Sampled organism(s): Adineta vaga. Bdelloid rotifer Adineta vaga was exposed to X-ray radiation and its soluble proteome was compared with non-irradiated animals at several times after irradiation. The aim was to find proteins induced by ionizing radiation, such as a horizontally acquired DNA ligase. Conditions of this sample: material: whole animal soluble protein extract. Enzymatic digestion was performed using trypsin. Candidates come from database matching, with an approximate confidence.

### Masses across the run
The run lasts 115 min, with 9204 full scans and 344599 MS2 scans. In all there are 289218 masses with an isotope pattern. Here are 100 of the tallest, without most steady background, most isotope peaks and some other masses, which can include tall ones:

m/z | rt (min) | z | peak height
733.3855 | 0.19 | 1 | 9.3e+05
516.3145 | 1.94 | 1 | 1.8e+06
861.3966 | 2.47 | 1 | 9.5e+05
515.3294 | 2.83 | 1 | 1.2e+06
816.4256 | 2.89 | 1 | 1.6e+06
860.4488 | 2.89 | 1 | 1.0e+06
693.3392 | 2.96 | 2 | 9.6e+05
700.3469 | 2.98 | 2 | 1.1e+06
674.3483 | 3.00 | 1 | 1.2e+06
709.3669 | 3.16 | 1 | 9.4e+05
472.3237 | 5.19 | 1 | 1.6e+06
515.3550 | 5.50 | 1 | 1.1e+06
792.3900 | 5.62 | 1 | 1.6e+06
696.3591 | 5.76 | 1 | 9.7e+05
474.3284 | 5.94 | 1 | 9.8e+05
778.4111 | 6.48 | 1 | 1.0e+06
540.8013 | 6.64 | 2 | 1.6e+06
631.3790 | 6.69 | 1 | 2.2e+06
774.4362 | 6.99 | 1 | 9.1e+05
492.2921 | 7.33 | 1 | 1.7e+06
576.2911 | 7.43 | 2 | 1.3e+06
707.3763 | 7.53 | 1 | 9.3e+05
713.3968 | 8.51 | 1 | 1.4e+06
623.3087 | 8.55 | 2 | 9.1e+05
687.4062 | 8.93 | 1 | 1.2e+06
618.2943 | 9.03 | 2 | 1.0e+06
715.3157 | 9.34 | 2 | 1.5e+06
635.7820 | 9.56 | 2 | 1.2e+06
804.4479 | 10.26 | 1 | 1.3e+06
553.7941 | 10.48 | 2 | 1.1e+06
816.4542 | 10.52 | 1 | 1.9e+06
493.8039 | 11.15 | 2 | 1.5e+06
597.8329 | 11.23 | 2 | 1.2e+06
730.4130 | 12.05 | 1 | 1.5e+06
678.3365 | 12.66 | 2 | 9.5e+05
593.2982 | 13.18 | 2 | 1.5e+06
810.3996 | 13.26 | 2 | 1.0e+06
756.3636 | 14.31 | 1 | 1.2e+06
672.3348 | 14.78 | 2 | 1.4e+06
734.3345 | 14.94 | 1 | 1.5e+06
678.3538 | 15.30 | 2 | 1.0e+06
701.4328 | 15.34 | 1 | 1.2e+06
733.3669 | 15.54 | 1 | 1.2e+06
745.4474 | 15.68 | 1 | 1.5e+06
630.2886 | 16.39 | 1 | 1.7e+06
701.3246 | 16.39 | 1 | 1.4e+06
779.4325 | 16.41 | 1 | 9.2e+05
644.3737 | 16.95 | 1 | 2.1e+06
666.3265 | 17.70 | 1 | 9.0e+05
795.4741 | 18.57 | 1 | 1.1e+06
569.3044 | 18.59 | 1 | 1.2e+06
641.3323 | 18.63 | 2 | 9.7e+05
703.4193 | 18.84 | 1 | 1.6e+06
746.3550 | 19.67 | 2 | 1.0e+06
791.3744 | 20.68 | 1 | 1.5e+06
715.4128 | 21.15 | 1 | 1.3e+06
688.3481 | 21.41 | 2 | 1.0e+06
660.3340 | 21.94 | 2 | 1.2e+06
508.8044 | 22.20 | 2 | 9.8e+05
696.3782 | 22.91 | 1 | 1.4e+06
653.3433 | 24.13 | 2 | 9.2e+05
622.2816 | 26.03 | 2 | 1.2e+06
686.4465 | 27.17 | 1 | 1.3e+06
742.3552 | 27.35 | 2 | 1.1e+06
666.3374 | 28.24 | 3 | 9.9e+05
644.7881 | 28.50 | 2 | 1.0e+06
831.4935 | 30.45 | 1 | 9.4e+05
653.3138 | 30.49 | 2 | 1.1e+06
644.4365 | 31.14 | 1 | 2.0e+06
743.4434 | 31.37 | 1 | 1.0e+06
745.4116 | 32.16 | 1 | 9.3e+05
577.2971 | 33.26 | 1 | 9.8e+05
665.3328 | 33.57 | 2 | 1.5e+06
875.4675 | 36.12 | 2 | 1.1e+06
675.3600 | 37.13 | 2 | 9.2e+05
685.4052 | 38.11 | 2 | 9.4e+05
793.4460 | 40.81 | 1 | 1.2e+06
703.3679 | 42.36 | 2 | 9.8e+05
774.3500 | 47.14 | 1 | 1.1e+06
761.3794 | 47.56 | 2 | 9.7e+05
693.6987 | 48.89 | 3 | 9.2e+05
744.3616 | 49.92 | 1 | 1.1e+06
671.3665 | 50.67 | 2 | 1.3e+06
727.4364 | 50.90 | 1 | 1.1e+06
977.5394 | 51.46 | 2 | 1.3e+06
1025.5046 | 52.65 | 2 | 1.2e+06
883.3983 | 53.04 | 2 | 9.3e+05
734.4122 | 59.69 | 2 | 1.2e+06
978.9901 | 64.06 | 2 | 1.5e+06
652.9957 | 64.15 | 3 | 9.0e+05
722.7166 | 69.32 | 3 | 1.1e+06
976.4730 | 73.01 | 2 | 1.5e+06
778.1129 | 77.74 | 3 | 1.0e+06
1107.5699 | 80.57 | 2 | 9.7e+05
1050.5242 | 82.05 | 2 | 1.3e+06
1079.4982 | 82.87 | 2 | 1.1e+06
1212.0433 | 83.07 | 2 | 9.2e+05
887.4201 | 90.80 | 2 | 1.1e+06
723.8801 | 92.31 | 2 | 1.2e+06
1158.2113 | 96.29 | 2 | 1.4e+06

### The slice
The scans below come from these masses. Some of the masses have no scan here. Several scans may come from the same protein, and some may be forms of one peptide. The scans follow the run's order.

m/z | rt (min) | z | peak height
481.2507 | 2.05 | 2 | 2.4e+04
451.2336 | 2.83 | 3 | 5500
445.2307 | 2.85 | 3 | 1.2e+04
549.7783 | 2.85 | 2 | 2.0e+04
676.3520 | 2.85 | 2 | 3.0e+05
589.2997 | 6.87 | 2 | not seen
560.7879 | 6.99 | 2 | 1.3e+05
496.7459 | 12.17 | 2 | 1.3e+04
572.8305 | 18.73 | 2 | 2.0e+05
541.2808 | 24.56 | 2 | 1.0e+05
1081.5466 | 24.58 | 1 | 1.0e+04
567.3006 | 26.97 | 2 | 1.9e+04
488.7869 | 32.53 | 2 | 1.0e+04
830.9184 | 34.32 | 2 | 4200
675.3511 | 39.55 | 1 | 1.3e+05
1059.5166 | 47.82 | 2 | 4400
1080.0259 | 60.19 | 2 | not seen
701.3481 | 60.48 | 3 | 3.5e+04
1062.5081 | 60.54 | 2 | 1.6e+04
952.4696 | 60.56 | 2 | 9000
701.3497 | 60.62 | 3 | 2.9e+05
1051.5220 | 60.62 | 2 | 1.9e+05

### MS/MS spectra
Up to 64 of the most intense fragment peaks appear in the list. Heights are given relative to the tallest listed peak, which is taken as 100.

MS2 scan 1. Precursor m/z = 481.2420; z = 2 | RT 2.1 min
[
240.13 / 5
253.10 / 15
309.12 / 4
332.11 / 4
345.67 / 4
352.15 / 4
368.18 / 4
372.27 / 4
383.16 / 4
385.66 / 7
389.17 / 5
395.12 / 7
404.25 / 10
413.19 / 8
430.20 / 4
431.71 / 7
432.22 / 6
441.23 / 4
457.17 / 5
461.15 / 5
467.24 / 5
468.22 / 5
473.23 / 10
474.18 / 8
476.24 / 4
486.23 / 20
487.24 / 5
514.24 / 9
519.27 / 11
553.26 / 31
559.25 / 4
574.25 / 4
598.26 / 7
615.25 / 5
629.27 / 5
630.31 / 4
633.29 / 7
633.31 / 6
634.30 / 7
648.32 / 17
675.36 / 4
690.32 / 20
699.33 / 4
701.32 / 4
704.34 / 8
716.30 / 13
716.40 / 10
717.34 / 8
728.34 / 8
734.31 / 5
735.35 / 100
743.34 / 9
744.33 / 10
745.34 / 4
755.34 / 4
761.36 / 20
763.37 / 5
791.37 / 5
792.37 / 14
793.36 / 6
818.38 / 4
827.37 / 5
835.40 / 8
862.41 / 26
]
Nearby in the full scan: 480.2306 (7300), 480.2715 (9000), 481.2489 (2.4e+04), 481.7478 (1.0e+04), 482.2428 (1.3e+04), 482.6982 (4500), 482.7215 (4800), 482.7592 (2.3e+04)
Match: VTQFHDSK, probability 99%
Peaks accounted for: y7^2 = 431.71, y4-H2O = 468.22, b4 = 476.24, y4 = 486.23, y5 = 633.29, b6 = 728.34, y6-H2O = 743.34, y6-NH3 = 744.33, y6 = 761.36, y7 = 862.41

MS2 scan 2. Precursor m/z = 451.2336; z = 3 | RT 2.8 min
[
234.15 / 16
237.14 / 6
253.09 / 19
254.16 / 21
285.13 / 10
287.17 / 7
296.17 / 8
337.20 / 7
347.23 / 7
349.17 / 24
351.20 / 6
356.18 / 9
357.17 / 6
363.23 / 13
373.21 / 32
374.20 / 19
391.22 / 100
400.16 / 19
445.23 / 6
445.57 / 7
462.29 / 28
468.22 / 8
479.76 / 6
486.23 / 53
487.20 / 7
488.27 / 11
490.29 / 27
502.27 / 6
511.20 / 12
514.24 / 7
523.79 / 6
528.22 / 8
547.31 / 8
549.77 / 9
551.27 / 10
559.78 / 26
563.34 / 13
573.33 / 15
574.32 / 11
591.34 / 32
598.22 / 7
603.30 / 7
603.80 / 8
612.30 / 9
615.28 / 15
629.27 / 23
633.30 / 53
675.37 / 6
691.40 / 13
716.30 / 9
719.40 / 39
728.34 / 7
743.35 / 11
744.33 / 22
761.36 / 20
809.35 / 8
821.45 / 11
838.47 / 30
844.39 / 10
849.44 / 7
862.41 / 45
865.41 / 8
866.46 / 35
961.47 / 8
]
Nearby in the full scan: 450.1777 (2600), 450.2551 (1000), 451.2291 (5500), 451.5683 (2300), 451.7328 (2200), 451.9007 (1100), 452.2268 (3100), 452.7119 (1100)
Relative to scan 1, this peptide measures about 390.21 Da heavier. The peaks in common include scan 1's y4, y5, y6 and y7. Moved by the same mass: that scan's b4 to 866.46 (b7 here).
Match: RPHVTQFHDSK, probability 99%
Peaks accounted for: y2 = 234.15, b2-NH3 = 237.14, int HD = 253.09, b2 = 254.16, int FH = 285.13, b5-H2O^2 = 287.17, b5^2 = 296.17, y3 = 349.17, b6-H2O^2 = 351.20, a3 = 363.23, b3-H2O = 373.21, b3-NH3 = 374.20, b3 = 391.22, int FHD = 400.16, prec-H2O^3 = 445.23, prec-NH3^3 = 445.57, a4 = 462.29, y4-H2O = 468.22, y4 = 486.23, int FHDS = 487.20, b4 = 490.29, b8^2 = 502.27, int TQFH = 514.24, int QFHD = 528.22, y9^2 = 549.77, b9-NH3^2 = 551.27, b9^2 = 559.78, a5 = 563.34, b5-H2O = 573.33, b5 = 591.34, b10^2 = 603.30, b10^2 13C = 603.80, y5 = 633.30, a6 = 691.40, b6 = 719.40, y6-H2O = 743.35, y6-NH3 = 744.33, y6 = 761.36, a7 = 838.47, y7-H2O = 844.39, b7-NH3 = 849.44, y7 = 862.41, b7 = 866.46, y8 = 961.47

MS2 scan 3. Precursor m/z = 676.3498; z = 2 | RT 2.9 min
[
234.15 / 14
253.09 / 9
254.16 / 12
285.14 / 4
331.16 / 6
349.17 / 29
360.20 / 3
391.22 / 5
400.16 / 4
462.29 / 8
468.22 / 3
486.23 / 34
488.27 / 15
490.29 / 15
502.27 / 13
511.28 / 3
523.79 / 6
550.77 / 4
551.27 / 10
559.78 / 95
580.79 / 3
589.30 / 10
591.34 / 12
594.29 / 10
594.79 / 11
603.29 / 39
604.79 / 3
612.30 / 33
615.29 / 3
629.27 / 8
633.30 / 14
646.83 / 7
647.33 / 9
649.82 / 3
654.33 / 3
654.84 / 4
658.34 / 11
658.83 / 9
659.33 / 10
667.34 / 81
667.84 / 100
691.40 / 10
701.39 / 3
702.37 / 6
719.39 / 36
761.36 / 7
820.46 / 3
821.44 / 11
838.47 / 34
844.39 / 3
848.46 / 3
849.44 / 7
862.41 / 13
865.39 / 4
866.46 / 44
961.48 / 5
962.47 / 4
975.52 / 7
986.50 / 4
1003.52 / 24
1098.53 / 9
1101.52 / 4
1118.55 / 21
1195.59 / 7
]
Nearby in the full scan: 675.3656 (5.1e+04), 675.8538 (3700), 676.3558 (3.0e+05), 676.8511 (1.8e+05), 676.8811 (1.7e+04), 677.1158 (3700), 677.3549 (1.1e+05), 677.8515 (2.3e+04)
Same neutral mass as scan 2, at another charge and at about the same time. Shared peaks include that scan's b10^2, y2, y3, y4, y5, y6, y7 and y8.
Match: RPHVTQFHDSK, probability 99%
Peaks accounted for: y2 = 234.15, int HD = 253.09, b2 = 254.16, int FH = 285.14, y3-H2O = 331.16, y3 = 349.17, b6^2 = 360.20, b3 = 391.22, int FHD = 400.16, a4 = 462.29, y4-H2O = 468.22, y4 = 486.23, b4 = 490.29, b8^2 = 502.27, b9-H2O^2 = 550.77, b9-NH3^2 = 551.27, b9^2 = 559.78, y10-H2O^2 = 589.30, b5 = 591.34, b10-H2O^2 = 594.29, b10-H2O^2 13C = 594.79, b10^2 = 603.29, y5-H2O = 615.29, y5 = 633.30, prec-H2O^2 = 667.34, prec-NH3^2 = 667.84, a6 = 691.40, b6-H2O = 701.39, b6-NH3 = 702.37, b6 = 719.39, y6 = 761.36, a7 = 838.47, y7-H2O = 844.39, b7-H2O = 848.46, b7-NH3 = 849.44, y7 = 862.41, b7 = 866.46, y8 = 961.48, a8 = 975.52, b8-NH3 = 986.50, b8 = 1003.52, y9 = 1098.53, b9-NH3 = 1101.52, b9 = 1118.55, y10 = 1195.59

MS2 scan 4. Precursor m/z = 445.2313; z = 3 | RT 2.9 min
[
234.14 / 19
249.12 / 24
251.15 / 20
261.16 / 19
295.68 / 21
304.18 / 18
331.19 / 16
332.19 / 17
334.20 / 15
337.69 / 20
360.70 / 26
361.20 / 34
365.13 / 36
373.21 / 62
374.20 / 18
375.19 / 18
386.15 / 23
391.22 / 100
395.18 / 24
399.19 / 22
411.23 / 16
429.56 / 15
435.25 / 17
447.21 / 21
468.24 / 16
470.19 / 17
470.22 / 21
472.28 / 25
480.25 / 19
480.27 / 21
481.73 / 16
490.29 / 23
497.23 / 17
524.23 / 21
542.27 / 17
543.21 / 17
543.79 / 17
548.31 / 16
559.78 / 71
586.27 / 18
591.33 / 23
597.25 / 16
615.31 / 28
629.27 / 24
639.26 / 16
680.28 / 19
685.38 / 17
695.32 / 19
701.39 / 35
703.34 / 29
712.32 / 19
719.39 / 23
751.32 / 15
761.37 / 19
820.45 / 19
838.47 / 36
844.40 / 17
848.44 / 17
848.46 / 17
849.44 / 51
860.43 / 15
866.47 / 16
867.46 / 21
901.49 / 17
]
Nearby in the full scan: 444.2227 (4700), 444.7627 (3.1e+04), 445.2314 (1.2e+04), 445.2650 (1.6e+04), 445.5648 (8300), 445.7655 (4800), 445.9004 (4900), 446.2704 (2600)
Match: not identified

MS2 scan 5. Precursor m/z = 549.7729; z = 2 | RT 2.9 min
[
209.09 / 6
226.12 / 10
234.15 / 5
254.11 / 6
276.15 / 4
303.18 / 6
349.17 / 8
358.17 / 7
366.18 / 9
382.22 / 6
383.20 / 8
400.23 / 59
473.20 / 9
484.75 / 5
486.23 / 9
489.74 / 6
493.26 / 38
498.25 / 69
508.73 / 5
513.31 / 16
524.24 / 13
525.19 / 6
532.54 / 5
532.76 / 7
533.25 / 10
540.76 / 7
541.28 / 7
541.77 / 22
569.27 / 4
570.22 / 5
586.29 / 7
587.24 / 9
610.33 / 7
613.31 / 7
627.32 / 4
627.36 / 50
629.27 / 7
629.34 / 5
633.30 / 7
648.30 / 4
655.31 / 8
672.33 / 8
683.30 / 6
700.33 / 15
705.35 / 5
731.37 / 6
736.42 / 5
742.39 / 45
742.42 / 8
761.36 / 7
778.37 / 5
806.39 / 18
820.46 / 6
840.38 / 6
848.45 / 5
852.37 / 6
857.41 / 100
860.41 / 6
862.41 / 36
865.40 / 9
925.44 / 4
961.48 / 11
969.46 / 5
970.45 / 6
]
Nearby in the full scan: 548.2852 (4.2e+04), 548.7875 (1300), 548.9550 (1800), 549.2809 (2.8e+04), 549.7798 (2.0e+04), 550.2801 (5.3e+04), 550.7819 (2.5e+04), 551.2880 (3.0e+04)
Compared with scan 1, this peptide measures about 137.06 Da heavier. Recurring here: scan 1's y4, y5, y6 and y7. Moved by the same mass: scan 1's b4 to 613.31 (b5 here), b6 to 865.40 (b7 here).
Match: HVTQFHDSK, probability 90%
Peaks accounted for: y2 = 234.15, y3 = 349.17, y4 = 486.23, prec-H2O^2 = 540.76, b5 = 613.31, y5 = 633.30, y6 = 761.36, y7 = 862.41, b7 = 865.40, y8 = 961.48

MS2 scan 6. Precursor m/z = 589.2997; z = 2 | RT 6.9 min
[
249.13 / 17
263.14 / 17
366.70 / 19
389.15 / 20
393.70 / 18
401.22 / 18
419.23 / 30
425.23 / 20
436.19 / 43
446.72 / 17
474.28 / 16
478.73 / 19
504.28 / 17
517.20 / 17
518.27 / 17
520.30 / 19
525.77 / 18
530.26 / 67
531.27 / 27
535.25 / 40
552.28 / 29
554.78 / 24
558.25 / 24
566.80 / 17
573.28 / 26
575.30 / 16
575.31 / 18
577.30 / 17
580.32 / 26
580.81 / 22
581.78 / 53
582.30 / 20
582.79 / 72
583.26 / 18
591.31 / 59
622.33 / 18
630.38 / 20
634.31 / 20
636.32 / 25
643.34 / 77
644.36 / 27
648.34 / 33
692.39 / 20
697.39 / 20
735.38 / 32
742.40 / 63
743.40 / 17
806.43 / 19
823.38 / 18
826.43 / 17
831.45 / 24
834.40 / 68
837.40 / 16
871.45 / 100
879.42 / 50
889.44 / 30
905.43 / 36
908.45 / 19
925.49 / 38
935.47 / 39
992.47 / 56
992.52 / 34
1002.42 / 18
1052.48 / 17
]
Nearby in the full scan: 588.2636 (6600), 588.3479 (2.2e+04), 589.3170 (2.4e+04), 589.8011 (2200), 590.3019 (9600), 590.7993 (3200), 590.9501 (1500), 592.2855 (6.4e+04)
Match: K[+57.0215]SAGEIVEC[+57.0215]K, probability 85%
Peaks accounted for: int VEC[+57.0215] = 389.15, b4 = 401.22, y3 = 436.19, b5 = 530.26, y4 = 535.25, b6 = 643.34, y5 = 648.34, b7 = 742.40, y7 = 834.40, b8 = 871.45, y8 = 905.43, y9 = 992.47

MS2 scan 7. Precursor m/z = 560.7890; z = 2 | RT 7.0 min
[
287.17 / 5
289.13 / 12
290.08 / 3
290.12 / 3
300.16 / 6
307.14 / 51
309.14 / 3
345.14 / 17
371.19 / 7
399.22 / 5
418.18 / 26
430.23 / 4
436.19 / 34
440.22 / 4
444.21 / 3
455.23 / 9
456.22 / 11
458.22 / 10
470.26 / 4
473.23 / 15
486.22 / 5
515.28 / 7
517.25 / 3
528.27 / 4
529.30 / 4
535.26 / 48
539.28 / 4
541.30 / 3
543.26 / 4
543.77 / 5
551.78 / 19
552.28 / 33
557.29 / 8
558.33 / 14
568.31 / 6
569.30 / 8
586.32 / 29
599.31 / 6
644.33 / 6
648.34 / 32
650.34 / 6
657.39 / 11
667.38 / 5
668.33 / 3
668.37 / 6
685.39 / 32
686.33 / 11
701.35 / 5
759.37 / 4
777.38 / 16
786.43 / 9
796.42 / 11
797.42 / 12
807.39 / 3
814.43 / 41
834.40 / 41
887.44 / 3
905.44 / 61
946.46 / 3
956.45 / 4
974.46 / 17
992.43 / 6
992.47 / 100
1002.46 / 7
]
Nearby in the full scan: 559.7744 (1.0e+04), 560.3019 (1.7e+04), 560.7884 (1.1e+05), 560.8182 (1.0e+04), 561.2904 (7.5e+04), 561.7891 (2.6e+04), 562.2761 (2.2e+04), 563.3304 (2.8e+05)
Against scan 6, the neutral mass is about 57.02 Da lighter. Shared peaks include scan 6's y3, y4, y5, y7, y8 and y9. Shifted by that mass: scan 6's b5 to 473.23, b6 to 586.32, b7 to 685.39, b8 to 814.43.
Match: KSAGEIVEC[+57.0215]K, probability 99%
Peaks accounted for: b3 = 287.17, y2-H2O = 289.13, int EC[+57.0215] = 290.08, y2-NH3 = 290.12, int GEI = 300.16, y2 = 307.14, int SAGE = 345.14, int AGEI = 371.19, int GEIV = 399.22, y3-H2O = 418.18, y3 = 436.19, b5-H2O = 455.23, b5 = 473.23, y4-H2O = 517.25, y4 = 535.26, prec-H2O^2 = 551.78, prec-NH3^2 = 552.28, a6 = 558.33, b6-H2O = 568.31, b6-NH3 = 569.30, b6 = 586.32, y5 = 648.34, a7 = 657.39, b7-H2O = 667.38, b7 = 685.39, y6-H2O = 759.37, y6 = 777.38, a8 = 786.43, b8-H2O = 796.42, b8 = 814.43, y7 = 834.40, y8-H2O = 887.44, y8 = 905.44, a9 = 946.46, b9-H2O = 956.45, b9 = 974.46, y9 = 992.47

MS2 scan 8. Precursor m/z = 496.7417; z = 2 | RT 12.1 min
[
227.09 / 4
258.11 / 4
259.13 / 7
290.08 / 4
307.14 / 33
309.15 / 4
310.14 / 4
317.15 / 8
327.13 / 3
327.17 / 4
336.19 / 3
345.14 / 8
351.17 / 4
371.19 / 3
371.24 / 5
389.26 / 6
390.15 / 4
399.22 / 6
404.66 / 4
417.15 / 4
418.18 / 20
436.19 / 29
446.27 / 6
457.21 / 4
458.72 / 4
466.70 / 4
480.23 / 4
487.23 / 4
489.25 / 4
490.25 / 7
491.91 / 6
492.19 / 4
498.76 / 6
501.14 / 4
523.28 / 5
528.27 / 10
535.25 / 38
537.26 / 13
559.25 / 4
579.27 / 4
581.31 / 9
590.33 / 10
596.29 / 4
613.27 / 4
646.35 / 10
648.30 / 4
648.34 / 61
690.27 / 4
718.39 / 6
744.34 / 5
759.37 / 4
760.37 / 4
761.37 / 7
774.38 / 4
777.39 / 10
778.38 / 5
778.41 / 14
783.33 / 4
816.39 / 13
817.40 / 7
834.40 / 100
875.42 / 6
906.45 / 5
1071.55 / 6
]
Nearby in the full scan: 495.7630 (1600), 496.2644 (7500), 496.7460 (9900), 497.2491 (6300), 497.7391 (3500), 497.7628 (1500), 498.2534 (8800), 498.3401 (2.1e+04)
Relative to scan 7, the neutral mass is about 128.09 Da lighter. Recurring here: scan 7's y2, y3, y4, y5, y6 and y7. Moved by the same mass: scan 7's b5 to 345.14 (b4 here).
Match: SAGEIVEC[+57.0215]K, probability 98%
Peaks accounted for: y4-H2O^2 = 259.13, int EC[+57.0215] = 290.08, y2 = 307.14, a4 = 317.15, b4-H2O = 327.13, b4 = 345.14, int AGEI = 371.19, int GEIV = 399.22, y3-H2O = 418.18, y3 = 436.19, y4 = 535.25, y5 = 648.34, y6-H2O = 759.37, y6 = 777.39, y7-H2O = 816.39, y7 = 834.40

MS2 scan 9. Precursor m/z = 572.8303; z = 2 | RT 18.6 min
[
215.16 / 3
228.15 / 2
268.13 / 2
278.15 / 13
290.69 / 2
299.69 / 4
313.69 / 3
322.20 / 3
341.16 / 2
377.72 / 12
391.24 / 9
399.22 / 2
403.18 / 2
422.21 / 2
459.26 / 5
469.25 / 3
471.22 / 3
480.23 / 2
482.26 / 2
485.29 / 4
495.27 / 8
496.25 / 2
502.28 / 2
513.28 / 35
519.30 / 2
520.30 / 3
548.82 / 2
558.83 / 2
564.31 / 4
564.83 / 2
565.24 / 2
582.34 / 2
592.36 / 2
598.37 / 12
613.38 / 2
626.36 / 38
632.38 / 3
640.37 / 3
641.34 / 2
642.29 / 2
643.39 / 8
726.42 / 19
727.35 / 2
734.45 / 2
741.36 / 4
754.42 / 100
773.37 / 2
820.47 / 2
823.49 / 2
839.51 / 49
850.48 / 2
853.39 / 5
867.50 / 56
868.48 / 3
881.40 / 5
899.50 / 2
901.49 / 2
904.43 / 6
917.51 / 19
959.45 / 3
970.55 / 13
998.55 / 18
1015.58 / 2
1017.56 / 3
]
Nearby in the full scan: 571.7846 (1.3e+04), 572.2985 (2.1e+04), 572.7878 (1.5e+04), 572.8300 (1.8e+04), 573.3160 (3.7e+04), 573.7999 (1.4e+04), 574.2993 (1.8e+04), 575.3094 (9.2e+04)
Match: ARPSTIQIMK, probability 99%
Peaks accounted for: b2 = 228.15, y2 = 278.15, b6^2 = 313.69, b7^2 = 377.72, y3 = 391.24, y8^2 = 459.26, a5 = 485.29, b5-H2O = 495.27, b5-NH3 = 496.25, y4-NH3 = 502.28, b5 = 513.28, y4 = 519.30, prec-NH3^2 = 564.31, a6 = 598.37, b6 = 626.36, y5 = 632.38, int PSTIQI = 640.37, a7 = 726.42, b7 = 754.42, y7 = 820.47, a8 = 839.51, b8-NH3 = 850.48, b8 = 867.50, y8-H2O = 899.50, y8 = 917.51, a9 = 970.55, b9 = 998.55

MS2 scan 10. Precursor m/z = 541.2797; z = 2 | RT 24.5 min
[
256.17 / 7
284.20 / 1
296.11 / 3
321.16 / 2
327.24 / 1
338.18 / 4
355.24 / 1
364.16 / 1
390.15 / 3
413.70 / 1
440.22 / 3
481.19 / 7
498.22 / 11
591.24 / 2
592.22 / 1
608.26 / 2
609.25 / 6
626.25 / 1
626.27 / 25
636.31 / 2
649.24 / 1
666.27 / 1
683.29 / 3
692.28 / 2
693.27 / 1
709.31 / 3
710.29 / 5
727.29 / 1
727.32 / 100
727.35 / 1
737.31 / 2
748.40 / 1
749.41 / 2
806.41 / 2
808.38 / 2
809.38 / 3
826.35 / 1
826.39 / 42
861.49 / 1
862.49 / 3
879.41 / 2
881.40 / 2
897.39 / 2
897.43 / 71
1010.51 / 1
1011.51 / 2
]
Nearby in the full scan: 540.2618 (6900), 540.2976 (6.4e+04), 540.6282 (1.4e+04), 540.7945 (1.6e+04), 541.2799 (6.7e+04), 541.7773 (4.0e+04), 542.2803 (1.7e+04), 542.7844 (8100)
Match: ALAVTQC[+57.0215]YR, probability 99%
Peaks accounted for: b3 = 256.17, int LAV = 284.20, y2-NH3 = 321.16, a4 = 327.24, y2 = 338.18, b4 = 355.24, y5^2 = 364.16, int TQC[+57.0215] = 390.15, y6^2 = 413.70, y7-H2O^2 = 440.22, y3-NH3 = 481.19, y3 = 498.22, y4-H2O = 608.26, y4-NH3 = 609.25, y4 = 626.27, y5-H2O = 709.31, y5-NH3 = 710.29, y5 = 727.32, b7-NH3 = 727.35, y6-H2O = 808.38, y6 = 826.39, y7-H2O = 879.41, y7 = 897.43, y8 = 1010.51

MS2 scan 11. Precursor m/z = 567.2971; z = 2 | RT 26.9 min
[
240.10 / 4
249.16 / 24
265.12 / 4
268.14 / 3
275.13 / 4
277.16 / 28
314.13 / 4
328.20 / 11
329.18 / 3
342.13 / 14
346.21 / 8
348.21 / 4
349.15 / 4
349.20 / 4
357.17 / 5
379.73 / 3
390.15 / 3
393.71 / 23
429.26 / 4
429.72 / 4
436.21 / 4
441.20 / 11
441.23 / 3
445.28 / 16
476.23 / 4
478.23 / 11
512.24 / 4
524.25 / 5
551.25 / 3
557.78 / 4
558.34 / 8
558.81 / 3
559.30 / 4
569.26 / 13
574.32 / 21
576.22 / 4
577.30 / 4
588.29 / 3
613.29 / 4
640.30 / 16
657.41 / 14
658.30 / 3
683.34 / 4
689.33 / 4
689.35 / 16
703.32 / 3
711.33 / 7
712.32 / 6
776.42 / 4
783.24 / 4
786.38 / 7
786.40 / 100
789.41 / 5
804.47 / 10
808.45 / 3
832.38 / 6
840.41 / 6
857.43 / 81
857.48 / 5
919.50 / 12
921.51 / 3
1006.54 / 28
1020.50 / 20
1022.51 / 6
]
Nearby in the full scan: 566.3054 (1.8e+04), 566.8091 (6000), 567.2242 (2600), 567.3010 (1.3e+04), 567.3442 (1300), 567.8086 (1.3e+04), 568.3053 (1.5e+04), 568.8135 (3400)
Match: IYAPDEVQAK, probability 99%
Peaks accounted for: a2 = 249.16, b2 = 277.16, y3-H2O = 328.20, y3-NH3 = 329.18, int PDE = 342.13, y3 = 346.21, y7^2 = 393.71, int PDEV = 441.20, y4 = 445.28, int PDEVQ = 569.26, y5 = 574.32, int PDEVQA = 640.30, y6 = 689.35, y7 = 786.40, y8-NH3 = 840.41, y8 = 857.43, y9 = 1020.50

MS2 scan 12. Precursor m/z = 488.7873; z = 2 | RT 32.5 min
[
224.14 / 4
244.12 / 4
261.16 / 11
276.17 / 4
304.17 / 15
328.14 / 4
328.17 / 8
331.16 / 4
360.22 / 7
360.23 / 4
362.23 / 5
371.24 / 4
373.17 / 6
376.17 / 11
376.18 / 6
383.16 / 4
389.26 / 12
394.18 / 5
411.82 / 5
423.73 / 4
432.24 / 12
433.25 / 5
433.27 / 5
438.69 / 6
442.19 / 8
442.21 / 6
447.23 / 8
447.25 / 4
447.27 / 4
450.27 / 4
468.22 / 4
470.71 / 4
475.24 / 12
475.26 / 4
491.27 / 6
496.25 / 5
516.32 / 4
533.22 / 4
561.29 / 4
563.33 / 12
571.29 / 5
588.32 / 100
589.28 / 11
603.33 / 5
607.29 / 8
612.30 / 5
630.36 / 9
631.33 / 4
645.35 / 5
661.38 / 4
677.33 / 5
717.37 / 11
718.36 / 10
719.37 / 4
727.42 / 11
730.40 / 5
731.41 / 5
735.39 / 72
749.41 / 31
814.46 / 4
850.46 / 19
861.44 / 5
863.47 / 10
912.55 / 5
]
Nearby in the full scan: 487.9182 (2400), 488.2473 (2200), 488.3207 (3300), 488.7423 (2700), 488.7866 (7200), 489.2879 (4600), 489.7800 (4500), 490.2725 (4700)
Match: IKFPMVNK, probability 99%
Peaks accounted for: y2-NH3 = 244.12, y2 = 261.16, int KF = 276.17, int PMV = 328.17, y3 = 360.22, b3-H2O = 371.24, int FPM = 376.17, b3 = 389.26, y7-NH3^2 = 423.73, y7^2 = 432.24, int PMVN = 442.21, int FPMV = 475.24, y4 = 491.27, y5-NH3 = 571.29, y5 = 588.32, y6-NH3 = 718.36, y6 = 735.39, y7 = 863.47

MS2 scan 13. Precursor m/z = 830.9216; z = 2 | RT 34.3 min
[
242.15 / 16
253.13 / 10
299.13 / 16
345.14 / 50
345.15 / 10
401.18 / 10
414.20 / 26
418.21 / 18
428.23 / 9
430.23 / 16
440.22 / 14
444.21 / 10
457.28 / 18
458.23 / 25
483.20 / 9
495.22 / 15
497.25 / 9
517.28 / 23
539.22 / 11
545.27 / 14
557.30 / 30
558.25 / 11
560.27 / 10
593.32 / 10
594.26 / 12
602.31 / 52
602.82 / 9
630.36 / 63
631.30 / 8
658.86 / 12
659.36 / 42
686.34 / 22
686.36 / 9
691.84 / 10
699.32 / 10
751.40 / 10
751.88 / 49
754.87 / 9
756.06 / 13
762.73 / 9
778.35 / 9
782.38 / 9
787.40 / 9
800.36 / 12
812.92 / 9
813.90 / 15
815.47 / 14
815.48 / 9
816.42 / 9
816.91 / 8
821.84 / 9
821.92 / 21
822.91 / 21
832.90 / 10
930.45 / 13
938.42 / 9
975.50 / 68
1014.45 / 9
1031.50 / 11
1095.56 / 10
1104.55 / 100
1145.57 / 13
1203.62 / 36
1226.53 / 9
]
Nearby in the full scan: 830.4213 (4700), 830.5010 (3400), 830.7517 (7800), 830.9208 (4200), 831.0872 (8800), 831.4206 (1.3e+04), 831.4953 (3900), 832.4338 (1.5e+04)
Compared with scan 8, the neutral mass is about 668.36 Da heavier. The peaks in common include scan 8's b4. Moved by the same mass: scan 8's y2 to 975.50 (y7 here), y3 to 1104.55 (y8 here), y4 to 1203.62 (y9 here).
Match: SAGEIVEC[+57.0215]K[+57.0215]LVNER, probability 90%
Peaks accounted for: b4 = 345.14, y3-NH3 = 401.18, y3 = 418.21, a5 = 430.23, b5-H2O = 440.22, b5 = 458.23, y4 = 517.28, b6 = 557.30, y9-H2O^2 = 593.32, y9^2 = 602.31, y5 = 630.36, y10^2 = 658.86, b7 = 686.34, y12^2 = 751.88, y13^2 = 787.40, y6 = 815.47, prec-H2O^2 = 821.92, y7 = 975.50, b9-NH3 = 1014.45, b9 = 1031.50, y8 = 1104.55, y9 = 1203.62

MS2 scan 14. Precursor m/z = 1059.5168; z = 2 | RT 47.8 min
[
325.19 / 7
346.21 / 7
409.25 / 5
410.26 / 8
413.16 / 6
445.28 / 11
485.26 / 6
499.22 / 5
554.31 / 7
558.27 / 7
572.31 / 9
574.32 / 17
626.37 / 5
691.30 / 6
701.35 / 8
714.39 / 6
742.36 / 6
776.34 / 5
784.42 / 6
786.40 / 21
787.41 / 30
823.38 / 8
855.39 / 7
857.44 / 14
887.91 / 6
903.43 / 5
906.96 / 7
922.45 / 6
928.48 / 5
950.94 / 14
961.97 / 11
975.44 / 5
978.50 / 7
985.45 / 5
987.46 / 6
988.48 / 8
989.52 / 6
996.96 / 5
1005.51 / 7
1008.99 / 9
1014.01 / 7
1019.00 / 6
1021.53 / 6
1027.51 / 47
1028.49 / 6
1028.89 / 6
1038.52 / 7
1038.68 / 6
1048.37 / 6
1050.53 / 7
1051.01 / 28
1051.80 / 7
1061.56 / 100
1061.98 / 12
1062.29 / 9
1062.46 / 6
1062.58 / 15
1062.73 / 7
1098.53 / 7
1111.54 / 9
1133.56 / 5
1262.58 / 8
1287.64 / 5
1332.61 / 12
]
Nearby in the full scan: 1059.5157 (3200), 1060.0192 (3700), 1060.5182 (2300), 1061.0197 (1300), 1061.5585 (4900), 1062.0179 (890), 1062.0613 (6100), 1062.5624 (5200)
Relative to scan 11, the neutral mass is about 984.44 Da heavier. The peaks in common include scan 11's y3, y4, y5, y7 and y8.
Match: TPPLYEM[+15.9949]HIYAPDEVQAK, probability 99%
Peaks accounted for: y3 = 346.21, b4 = 409.25, int APDE = 413.16, y4 = 445.28, b5 = 572.31, y5 = 574.32, b6 = 701.35, y7 = 786.40, y14^2 = 855.39, y8 = 857.44, y15-NH3^2 = 903.43, b16^2 = 950.94, b8 = 985.45, y17^2 = 1008.99, prec-CH4SO^2 = 1027.51, prec-NH3^2 = 1051.01, b9 = 1098.53, y10 = 1133.56, b11 = 1332.61

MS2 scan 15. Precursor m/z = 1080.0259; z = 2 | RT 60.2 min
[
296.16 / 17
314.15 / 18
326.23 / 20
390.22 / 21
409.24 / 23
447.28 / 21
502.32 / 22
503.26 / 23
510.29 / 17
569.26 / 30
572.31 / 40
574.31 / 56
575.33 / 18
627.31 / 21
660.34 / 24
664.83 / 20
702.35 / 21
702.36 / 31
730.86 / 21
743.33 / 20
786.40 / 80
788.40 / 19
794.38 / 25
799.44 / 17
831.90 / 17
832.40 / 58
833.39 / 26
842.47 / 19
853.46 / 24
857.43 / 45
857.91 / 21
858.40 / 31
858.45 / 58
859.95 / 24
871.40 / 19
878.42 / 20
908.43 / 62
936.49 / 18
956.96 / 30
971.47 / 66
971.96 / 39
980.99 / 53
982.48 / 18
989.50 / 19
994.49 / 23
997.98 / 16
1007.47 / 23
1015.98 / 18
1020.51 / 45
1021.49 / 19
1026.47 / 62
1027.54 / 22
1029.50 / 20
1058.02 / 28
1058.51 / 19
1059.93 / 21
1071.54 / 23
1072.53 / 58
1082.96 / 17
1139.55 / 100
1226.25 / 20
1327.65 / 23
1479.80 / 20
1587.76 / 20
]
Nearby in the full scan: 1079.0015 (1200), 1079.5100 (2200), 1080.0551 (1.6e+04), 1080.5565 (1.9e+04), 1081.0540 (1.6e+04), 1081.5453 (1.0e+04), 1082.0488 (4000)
Compared with scan 14, the neutral mass is about 41.02 Da heavier. Shared peaks include scan 14's b4, b5, y5, y7 and y8. Shifted by that mass, divided by the ion's charge: scan 14's b8 to 1026.47, b9 to 1139.55, b16^2 to 971.47, y17^2 to 1029.50.
Match: TPPLYEMH[+57.0215]IYAPDEVQAK, probability 65%; or TPPLYEM[+57.0215]HIYAPDEVQAK, probability 10%
Peaks accounted for (best match): b3 = 296.16, b4 = 409.24, int PDEVQ = 569.26, b5 = 572.31, y5 = 574.31, y7 = 786.40, y13^2 = 794.38, b7 = 832.40, y8 = 857.43, b14^2 = 857.91, b16^2 = 971.47, y16-H2O^2 = 971.96, y16^2 = 980.99, b17-H2O^2 = 997.98, y9 = 1020.51, b8 = 1026.47, y17^2 = 1029.50, b9 = 1139.55, y11 = 1327.65, y13 = 1587.76

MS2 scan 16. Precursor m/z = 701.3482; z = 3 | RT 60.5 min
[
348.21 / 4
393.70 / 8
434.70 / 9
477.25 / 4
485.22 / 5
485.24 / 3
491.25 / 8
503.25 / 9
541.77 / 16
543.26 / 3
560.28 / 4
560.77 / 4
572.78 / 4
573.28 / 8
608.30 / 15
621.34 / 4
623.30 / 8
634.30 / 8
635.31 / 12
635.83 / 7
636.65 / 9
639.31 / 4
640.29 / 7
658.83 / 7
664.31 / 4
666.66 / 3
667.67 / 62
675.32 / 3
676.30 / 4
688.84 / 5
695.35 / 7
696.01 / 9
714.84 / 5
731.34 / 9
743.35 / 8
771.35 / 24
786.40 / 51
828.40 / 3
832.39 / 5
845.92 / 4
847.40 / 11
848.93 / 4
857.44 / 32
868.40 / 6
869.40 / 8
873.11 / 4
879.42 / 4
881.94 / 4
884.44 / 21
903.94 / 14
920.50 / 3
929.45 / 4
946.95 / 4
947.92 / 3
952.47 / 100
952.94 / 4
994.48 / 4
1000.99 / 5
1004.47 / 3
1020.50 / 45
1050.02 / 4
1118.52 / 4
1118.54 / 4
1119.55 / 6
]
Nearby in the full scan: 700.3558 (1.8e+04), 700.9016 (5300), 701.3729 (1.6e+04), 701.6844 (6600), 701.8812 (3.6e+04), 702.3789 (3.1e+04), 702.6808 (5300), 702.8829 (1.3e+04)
Compared with scan 14, the neutral mass is about 16.00 Da lighter. Recurring here: that scan's y7 and y8. Moved by the same mass, divided by the ion's charge: scan 14's y14^2 to 847.40, y17^2 to 1000.99.
Match: TPPLYEMHIYAPDEVQAK, probability 99%
Peaks accounted for: y7^2 = 393.70, b8^2 = 485.22, int PLYE = 503.25, b9^2 = 541.77, b10^2 = 623.30, y16^3 = 635.31, y11^2 = 635.83, b11^2 = 658.83, y17^3 = 667.67, prec-H2O^3 = 695.35, int PPLYEM = 731.34, int PLYEMH = 771.35, y7 = 786.40, b7 = 832.39, y14^2 = 847.40, y8 = 857.44, y15^2 = 903.94, y16^2 = 952.47, y17^2 = 1000.99, y9 = 1020.50

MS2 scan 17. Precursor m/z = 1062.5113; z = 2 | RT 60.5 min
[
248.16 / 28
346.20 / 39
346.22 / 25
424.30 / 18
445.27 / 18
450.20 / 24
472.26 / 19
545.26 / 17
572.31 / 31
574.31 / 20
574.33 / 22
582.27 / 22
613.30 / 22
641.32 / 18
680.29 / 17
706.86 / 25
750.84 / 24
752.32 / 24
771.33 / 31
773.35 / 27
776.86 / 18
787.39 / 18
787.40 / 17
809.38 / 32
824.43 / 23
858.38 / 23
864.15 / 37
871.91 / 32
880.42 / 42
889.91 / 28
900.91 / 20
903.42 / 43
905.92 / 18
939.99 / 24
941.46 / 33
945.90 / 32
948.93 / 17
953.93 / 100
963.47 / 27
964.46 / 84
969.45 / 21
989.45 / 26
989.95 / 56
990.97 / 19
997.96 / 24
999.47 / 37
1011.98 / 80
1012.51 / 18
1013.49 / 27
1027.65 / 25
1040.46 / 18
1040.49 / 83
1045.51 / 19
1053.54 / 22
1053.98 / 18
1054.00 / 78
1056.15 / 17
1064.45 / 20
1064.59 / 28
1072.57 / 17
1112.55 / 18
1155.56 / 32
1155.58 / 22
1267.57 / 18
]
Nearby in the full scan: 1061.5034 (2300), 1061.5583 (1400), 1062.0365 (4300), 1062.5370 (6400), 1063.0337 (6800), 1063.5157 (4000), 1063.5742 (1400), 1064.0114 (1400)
Against scan 16, the neutral mass is about 21.99 Da heavier. Shifted by that mass, divided by the ion's charge: that scan's y14^2 to 858.38, y16^2 to 963.47, y17^2 to 1011.98.
Match: TPPLYEMHIYAPDEVQAK and a sodium ion in place of a proton (+21.982 Da), position not fixed by the fragments, probability 90%
Peaks accounted for: y3 = 346.20, y4 = 445.27, b5 = 572.31, y5 = 574.31, y13^2 = 776.86, y14^2 = 858.38, b15^2 = 889.91, y15-H2O^2 = 905.92, a8 = 941.46, b16^2 = 953.93, y16^2 = 963.47, b8 = 969.45, b17^2 = 989.45, b17^2 13C = 989.95, y17^2 = 1011.98, prec-NH3^2 = 1054.00, y10 = 1155.56

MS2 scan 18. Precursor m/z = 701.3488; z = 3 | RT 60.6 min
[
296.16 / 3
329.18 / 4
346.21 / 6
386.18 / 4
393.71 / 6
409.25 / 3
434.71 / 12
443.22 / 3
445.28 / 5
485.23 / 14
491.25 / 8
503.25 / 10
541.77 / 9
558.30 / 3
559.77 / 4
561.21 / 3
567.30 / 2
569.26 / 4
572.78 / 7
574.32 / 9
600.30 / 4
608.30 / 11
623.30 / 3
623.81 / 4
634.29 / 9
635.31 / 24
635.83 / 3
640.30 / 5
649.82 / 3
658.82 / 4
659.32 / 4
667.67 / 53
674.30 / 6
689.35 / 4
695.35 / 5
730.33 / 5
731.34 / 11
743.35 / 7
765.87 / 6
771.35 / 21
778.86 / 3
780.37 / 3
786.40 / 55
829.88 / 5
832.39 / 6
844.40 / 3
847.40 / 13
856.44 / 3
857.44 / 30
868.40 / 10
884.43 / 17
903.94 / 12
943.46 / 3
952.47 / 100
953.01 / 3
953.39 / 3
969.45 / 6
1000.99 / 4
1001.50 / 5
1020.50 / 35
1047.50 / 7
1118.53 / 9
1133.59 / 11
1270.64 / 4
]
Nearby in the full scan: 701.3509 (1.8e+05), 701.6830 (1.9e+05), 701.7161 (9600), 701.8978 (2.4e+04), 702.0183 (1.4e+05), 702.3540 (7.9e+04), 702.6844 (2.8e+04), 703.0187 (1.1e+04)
The same precursor as scan 16 and at about the same time. The peaks in common include scan 16's y9, y11^2, y14^2, y15^2, y16^2, y16^3, y17^2 and y17^3.
Match: TPPLYEMHIYAPDEVQAK, probability 99%
Peaks accounted for: b3 = 296.16, y3-NH3 = 329.18, y3 = 346.21, y7^2 = 393.71, b4 = 409.25, y4 = 445.28, b8^2 = 485.23, int PLYE = 503.25, b9^2 = 541.77, y10-H2O^2 = 558.30, int YEMH = 561.21, y10^2 = 567.30, int PDEVQ = 569.26, y5 = 574.32, int PPLYE = 600.30, b10^2 = 623.30, int PLYEM = 634.29, y16^3 = 635.31, y11^2 = 635.83, int PDEVQA = 640.30, b11-H2O^2 = 649.82, b11^2 = 658.82, b11^2 13C = 659.32, y17^3 = 667.67, y6 = 689.35, prec-H2O^3 = 695.35, int PPLYEM = 731.34, y13^2 = 765.87, int PLYEMH = 771.35, y7 = 786.40, b7 = 832.39, y14^2 = 847.40, y8 = 857.44, y15^2 = 903.94, y16-H2O^2 = 943.46, y16^2 = 952.47, b8 = 969.45, y17^2 = 1000.99, y17^2 13C = 1001.50, y9 = 1020.50, y10 = 1133.59, y11 = 1270.64

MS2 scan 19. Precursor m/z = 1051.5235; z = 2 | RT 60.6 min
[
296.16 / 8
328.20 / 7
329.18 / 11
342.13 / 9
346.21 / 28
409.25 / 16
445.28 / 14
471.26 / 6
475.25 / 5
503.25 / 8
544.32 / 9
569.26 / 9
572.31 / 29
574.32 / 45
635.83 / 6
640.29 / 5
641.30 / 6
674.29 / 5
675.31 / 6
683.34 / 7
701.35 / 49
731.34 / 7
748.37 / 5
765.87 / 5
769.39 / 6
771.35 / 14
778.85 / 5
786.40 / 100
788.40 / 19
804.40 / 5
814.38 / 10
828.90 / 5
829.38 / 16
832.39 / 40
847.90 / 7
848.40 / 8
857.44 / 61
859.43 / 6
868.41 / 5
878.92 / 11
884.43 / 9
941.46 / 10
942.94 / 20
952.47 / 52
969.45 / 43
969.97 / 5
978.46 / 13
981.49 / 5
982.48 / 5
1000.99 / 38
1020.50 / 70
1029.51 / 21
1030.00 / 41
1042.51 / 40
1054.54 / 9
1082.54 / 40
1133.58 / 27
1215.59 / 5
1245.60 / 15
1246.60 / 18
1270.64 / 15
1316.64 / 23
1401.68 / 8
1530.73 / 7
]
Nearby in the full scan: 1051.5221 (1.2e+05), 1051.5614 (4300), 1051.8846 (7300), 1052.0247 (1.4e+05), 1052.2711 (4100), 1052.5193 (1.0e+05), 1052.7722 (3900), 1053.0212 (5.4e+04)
Same neutral mass as scan 18, in a different charge state and at about the same time. Recurring here: scan 18's y8, y9, y10, y11, y11^2, y13^2, y16^2 and y17^2.
Match: TPPLYEMHIYAPDEVQAK, probability 99%
Peaks accounted for: b3 = 296.16, y3-H2O = 328.20, y3-NH3 = 329.18, int PDE = 342.13, y3 = 346.21, b4 = 409.25, y4 = 445.28, int PPLY = 471.26, int PLYE = 503.25, int PDEVQ = 569.26, b5 = 572.31, y5 = 574.32, y11^2 = 635.83, int PDEVQA = 640.29, b6-H2O = 683.34, b6 = 701.35, int PPLYEM = 731.34, y13^2 = 765.87, int PLYEMH = 771.35, y7 = 786.40, a7 = 804.40, b7-H2O = 814.38, b14^2 = 829.38, b7 = 832.39, y8 = 857.44, b15^2 = 878.92, a8 = 941.46, b16^2 = 942.94, y16^2 = 952.47, b8 = 969.45, b17^2 = 978.46, y17^2 = 1000.99, y9 = 1020.50, prec-H2O^2 = 1042.51, a9 = 1054.54, b9 = 1082.54, y10 = 1133.58, b10 = 1245.60, b10 13C = 1246.60, y11 = 1270.64, b11 = 1316.64, y12 = 1401.68, y13 = 1530.73

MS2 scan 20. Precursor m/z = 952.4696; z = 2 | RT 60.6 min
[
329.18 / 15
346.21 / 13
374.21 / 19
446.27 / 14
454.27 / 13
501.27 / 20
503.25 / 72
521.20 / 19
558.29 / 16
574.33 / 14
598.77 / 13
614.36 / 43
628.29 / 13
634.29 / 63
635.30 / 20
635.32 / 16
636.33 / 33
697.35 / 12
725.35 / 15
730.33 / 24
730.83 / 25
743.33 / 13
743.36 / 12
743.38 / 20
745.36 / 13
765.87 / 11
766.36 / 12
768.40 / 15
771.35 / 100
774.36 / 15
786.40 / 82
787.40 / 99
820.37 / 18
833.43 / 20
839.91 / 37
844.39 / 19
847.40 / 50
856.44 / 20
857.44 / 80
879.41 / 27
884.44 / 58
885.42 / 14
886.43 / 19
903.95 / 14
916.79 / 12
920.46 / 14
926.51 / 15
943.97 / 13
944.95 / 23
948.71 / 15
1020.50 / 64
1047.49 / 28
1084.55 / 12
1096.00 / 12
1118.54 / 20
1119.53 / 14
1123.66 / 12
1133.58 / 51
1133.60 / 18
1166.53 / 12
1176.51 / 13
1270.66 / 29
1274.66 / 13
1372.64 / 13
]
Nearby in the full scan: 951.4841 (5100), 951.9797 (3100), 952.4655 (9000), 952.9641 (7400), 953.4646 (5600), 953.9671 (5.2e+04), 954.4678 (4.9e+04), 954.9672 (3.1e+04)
Against scan 16, this peptide measures about 198.10 Da lighter. The peaks in common include that scan's y7, y8, y9, y14^2 and y15^2. Moved by the same mass: scan 16's b7 to 634.29 (b5 here).
Match: PLYEMHIYAPDEVQAK, probability 99%
Peaks accounted for: y3-NH3 = 329.18, y3 = 346.21, b3 = 374.21, b4 = 503.25, y10-H2O^2 = 558.29, y5 = 574.33, b5 = 634.29, b12^2 = 730.33, b12^2 13C = 730.83, a6 = 743.36, y13^2 = 765.87, y7-H2O = 768.40, b6 = 771.35, y7 = 786.40, y14^2 = 847.40, a7 = 856.44, y8 = 857.44, b15^2 = 879.41, b7 = 884.44, y15^2 = 903.95, prec-NH3^2 = 943.97, y9 = 1020.50, b8 = 1047.49, b9 = 1118.54, y10 = 1133.58, y11 = 1270.66

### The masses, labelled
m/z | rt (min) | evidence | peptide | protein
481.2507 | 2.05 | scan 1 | VTQFHDSK | 60S ribosomal protein L18a (A0A816BQP3)
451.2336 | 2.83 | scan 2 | RPHVTQFHDSK | 60S ribosomal protein L18a (A0A816BQP3)
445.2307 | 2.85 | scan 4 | unassigned | -
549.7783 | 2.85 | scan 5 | HVTQFHDSK | 60S ribosomal protein L18a (A0A816BQP3)
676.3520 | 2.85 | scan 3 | RPHVTQFHDSK | 60S ribosomal protein L18a (A0A816BQP3)
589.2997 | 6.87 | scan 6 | K[+57.0215]SAGEIVEC[+57.0215]K | 60S ribosomal protein L18a (A0A816BQP3)
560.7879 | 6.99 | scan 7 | KSAGEIVEC[+57.0215]K | 60S ribosomal protein L18a (A0A816BQP3)
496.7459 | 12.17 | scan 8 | SAGEIVEC[+57.0215]K | 60S ribosomal protein L18a (A0A816BQP3)
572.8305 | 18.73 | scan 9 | ARPSTIQIMK | 60S ribosomal protein L18a (A0A816BQP3)
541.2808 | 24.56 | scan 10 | ALAVTQC[+57.0215]YR | 60S ribosomal protein L18a (A0A816BQP3)
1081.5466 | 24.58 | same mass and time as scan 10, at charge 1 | ALAVTQC[+57.0215]YR | 60S ribosomal protein L18a (A0A816BQP3)
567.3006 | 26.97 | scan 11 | IYAPDEVQAK | 60S ribosomal protein L18a (A0A816BQP3)
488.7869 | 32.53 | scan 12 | IKFPMVNK | 60S ribosomal protein L18a (A0A816BQP3)
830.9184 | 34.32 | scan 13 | SAGEIVEC[+57.0215]K[+57.0215]LVNER | 60S ribosomal protein L18a (A0A816BQP3)
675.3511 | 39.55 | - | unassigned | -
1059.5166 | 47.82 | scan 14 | TPPLYEM[+15.9949]HIYAPDEVQAK | 60S ribosomal protein L18a (A0A816BQP3)
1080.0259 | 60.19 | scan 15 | TPPLYEMH[+57.0215]IYAPDEVQAK (uncertain) | 60S ribosomal protein L18a (A0A816BQP3), if the peptide is right
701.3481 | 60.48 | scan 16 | TPPLYEMHIYAPDEVQAK | 60S ribosomal protein L18a (A0A816BQP3)
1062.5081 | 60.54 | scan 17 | TPPLYEMHIYAPDEVQAK with a sodium ion in place of a proton (+21.982 Da) (unlocalised) | 60S ribosomal protein L18a (A0A816BQP3)
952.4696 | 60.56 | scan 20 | PLYEMHIYAPDEVQAK | 60S ribosomal protein L18a (A0A816BQP3)
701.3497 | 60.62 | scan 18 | TPPLYEMHIYAPDEVQAK | 60S ribosomal protein L18a (A0A816BQP3)
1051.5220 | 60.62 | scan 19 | TPPLYEMHIYAPDEVQAK | 60S ribosomal protein L18a (A0A816BQP3)

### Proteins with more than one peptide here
- Scans 1, 2, 3, 5, 6, 7, 8, 9, 10, 11, 12, 13, 14, 16, 17, 18, 19 and 20: 12 peptides of 60S ribosomal protein L18a (XAT740_LOCUS49197, A0A816BQP3, Adineta ricciae). These scans cover residues 24-41, 56-70, 103-111, 119-128 and 139-157 of its 176 residues. Scan 15 may belong here too.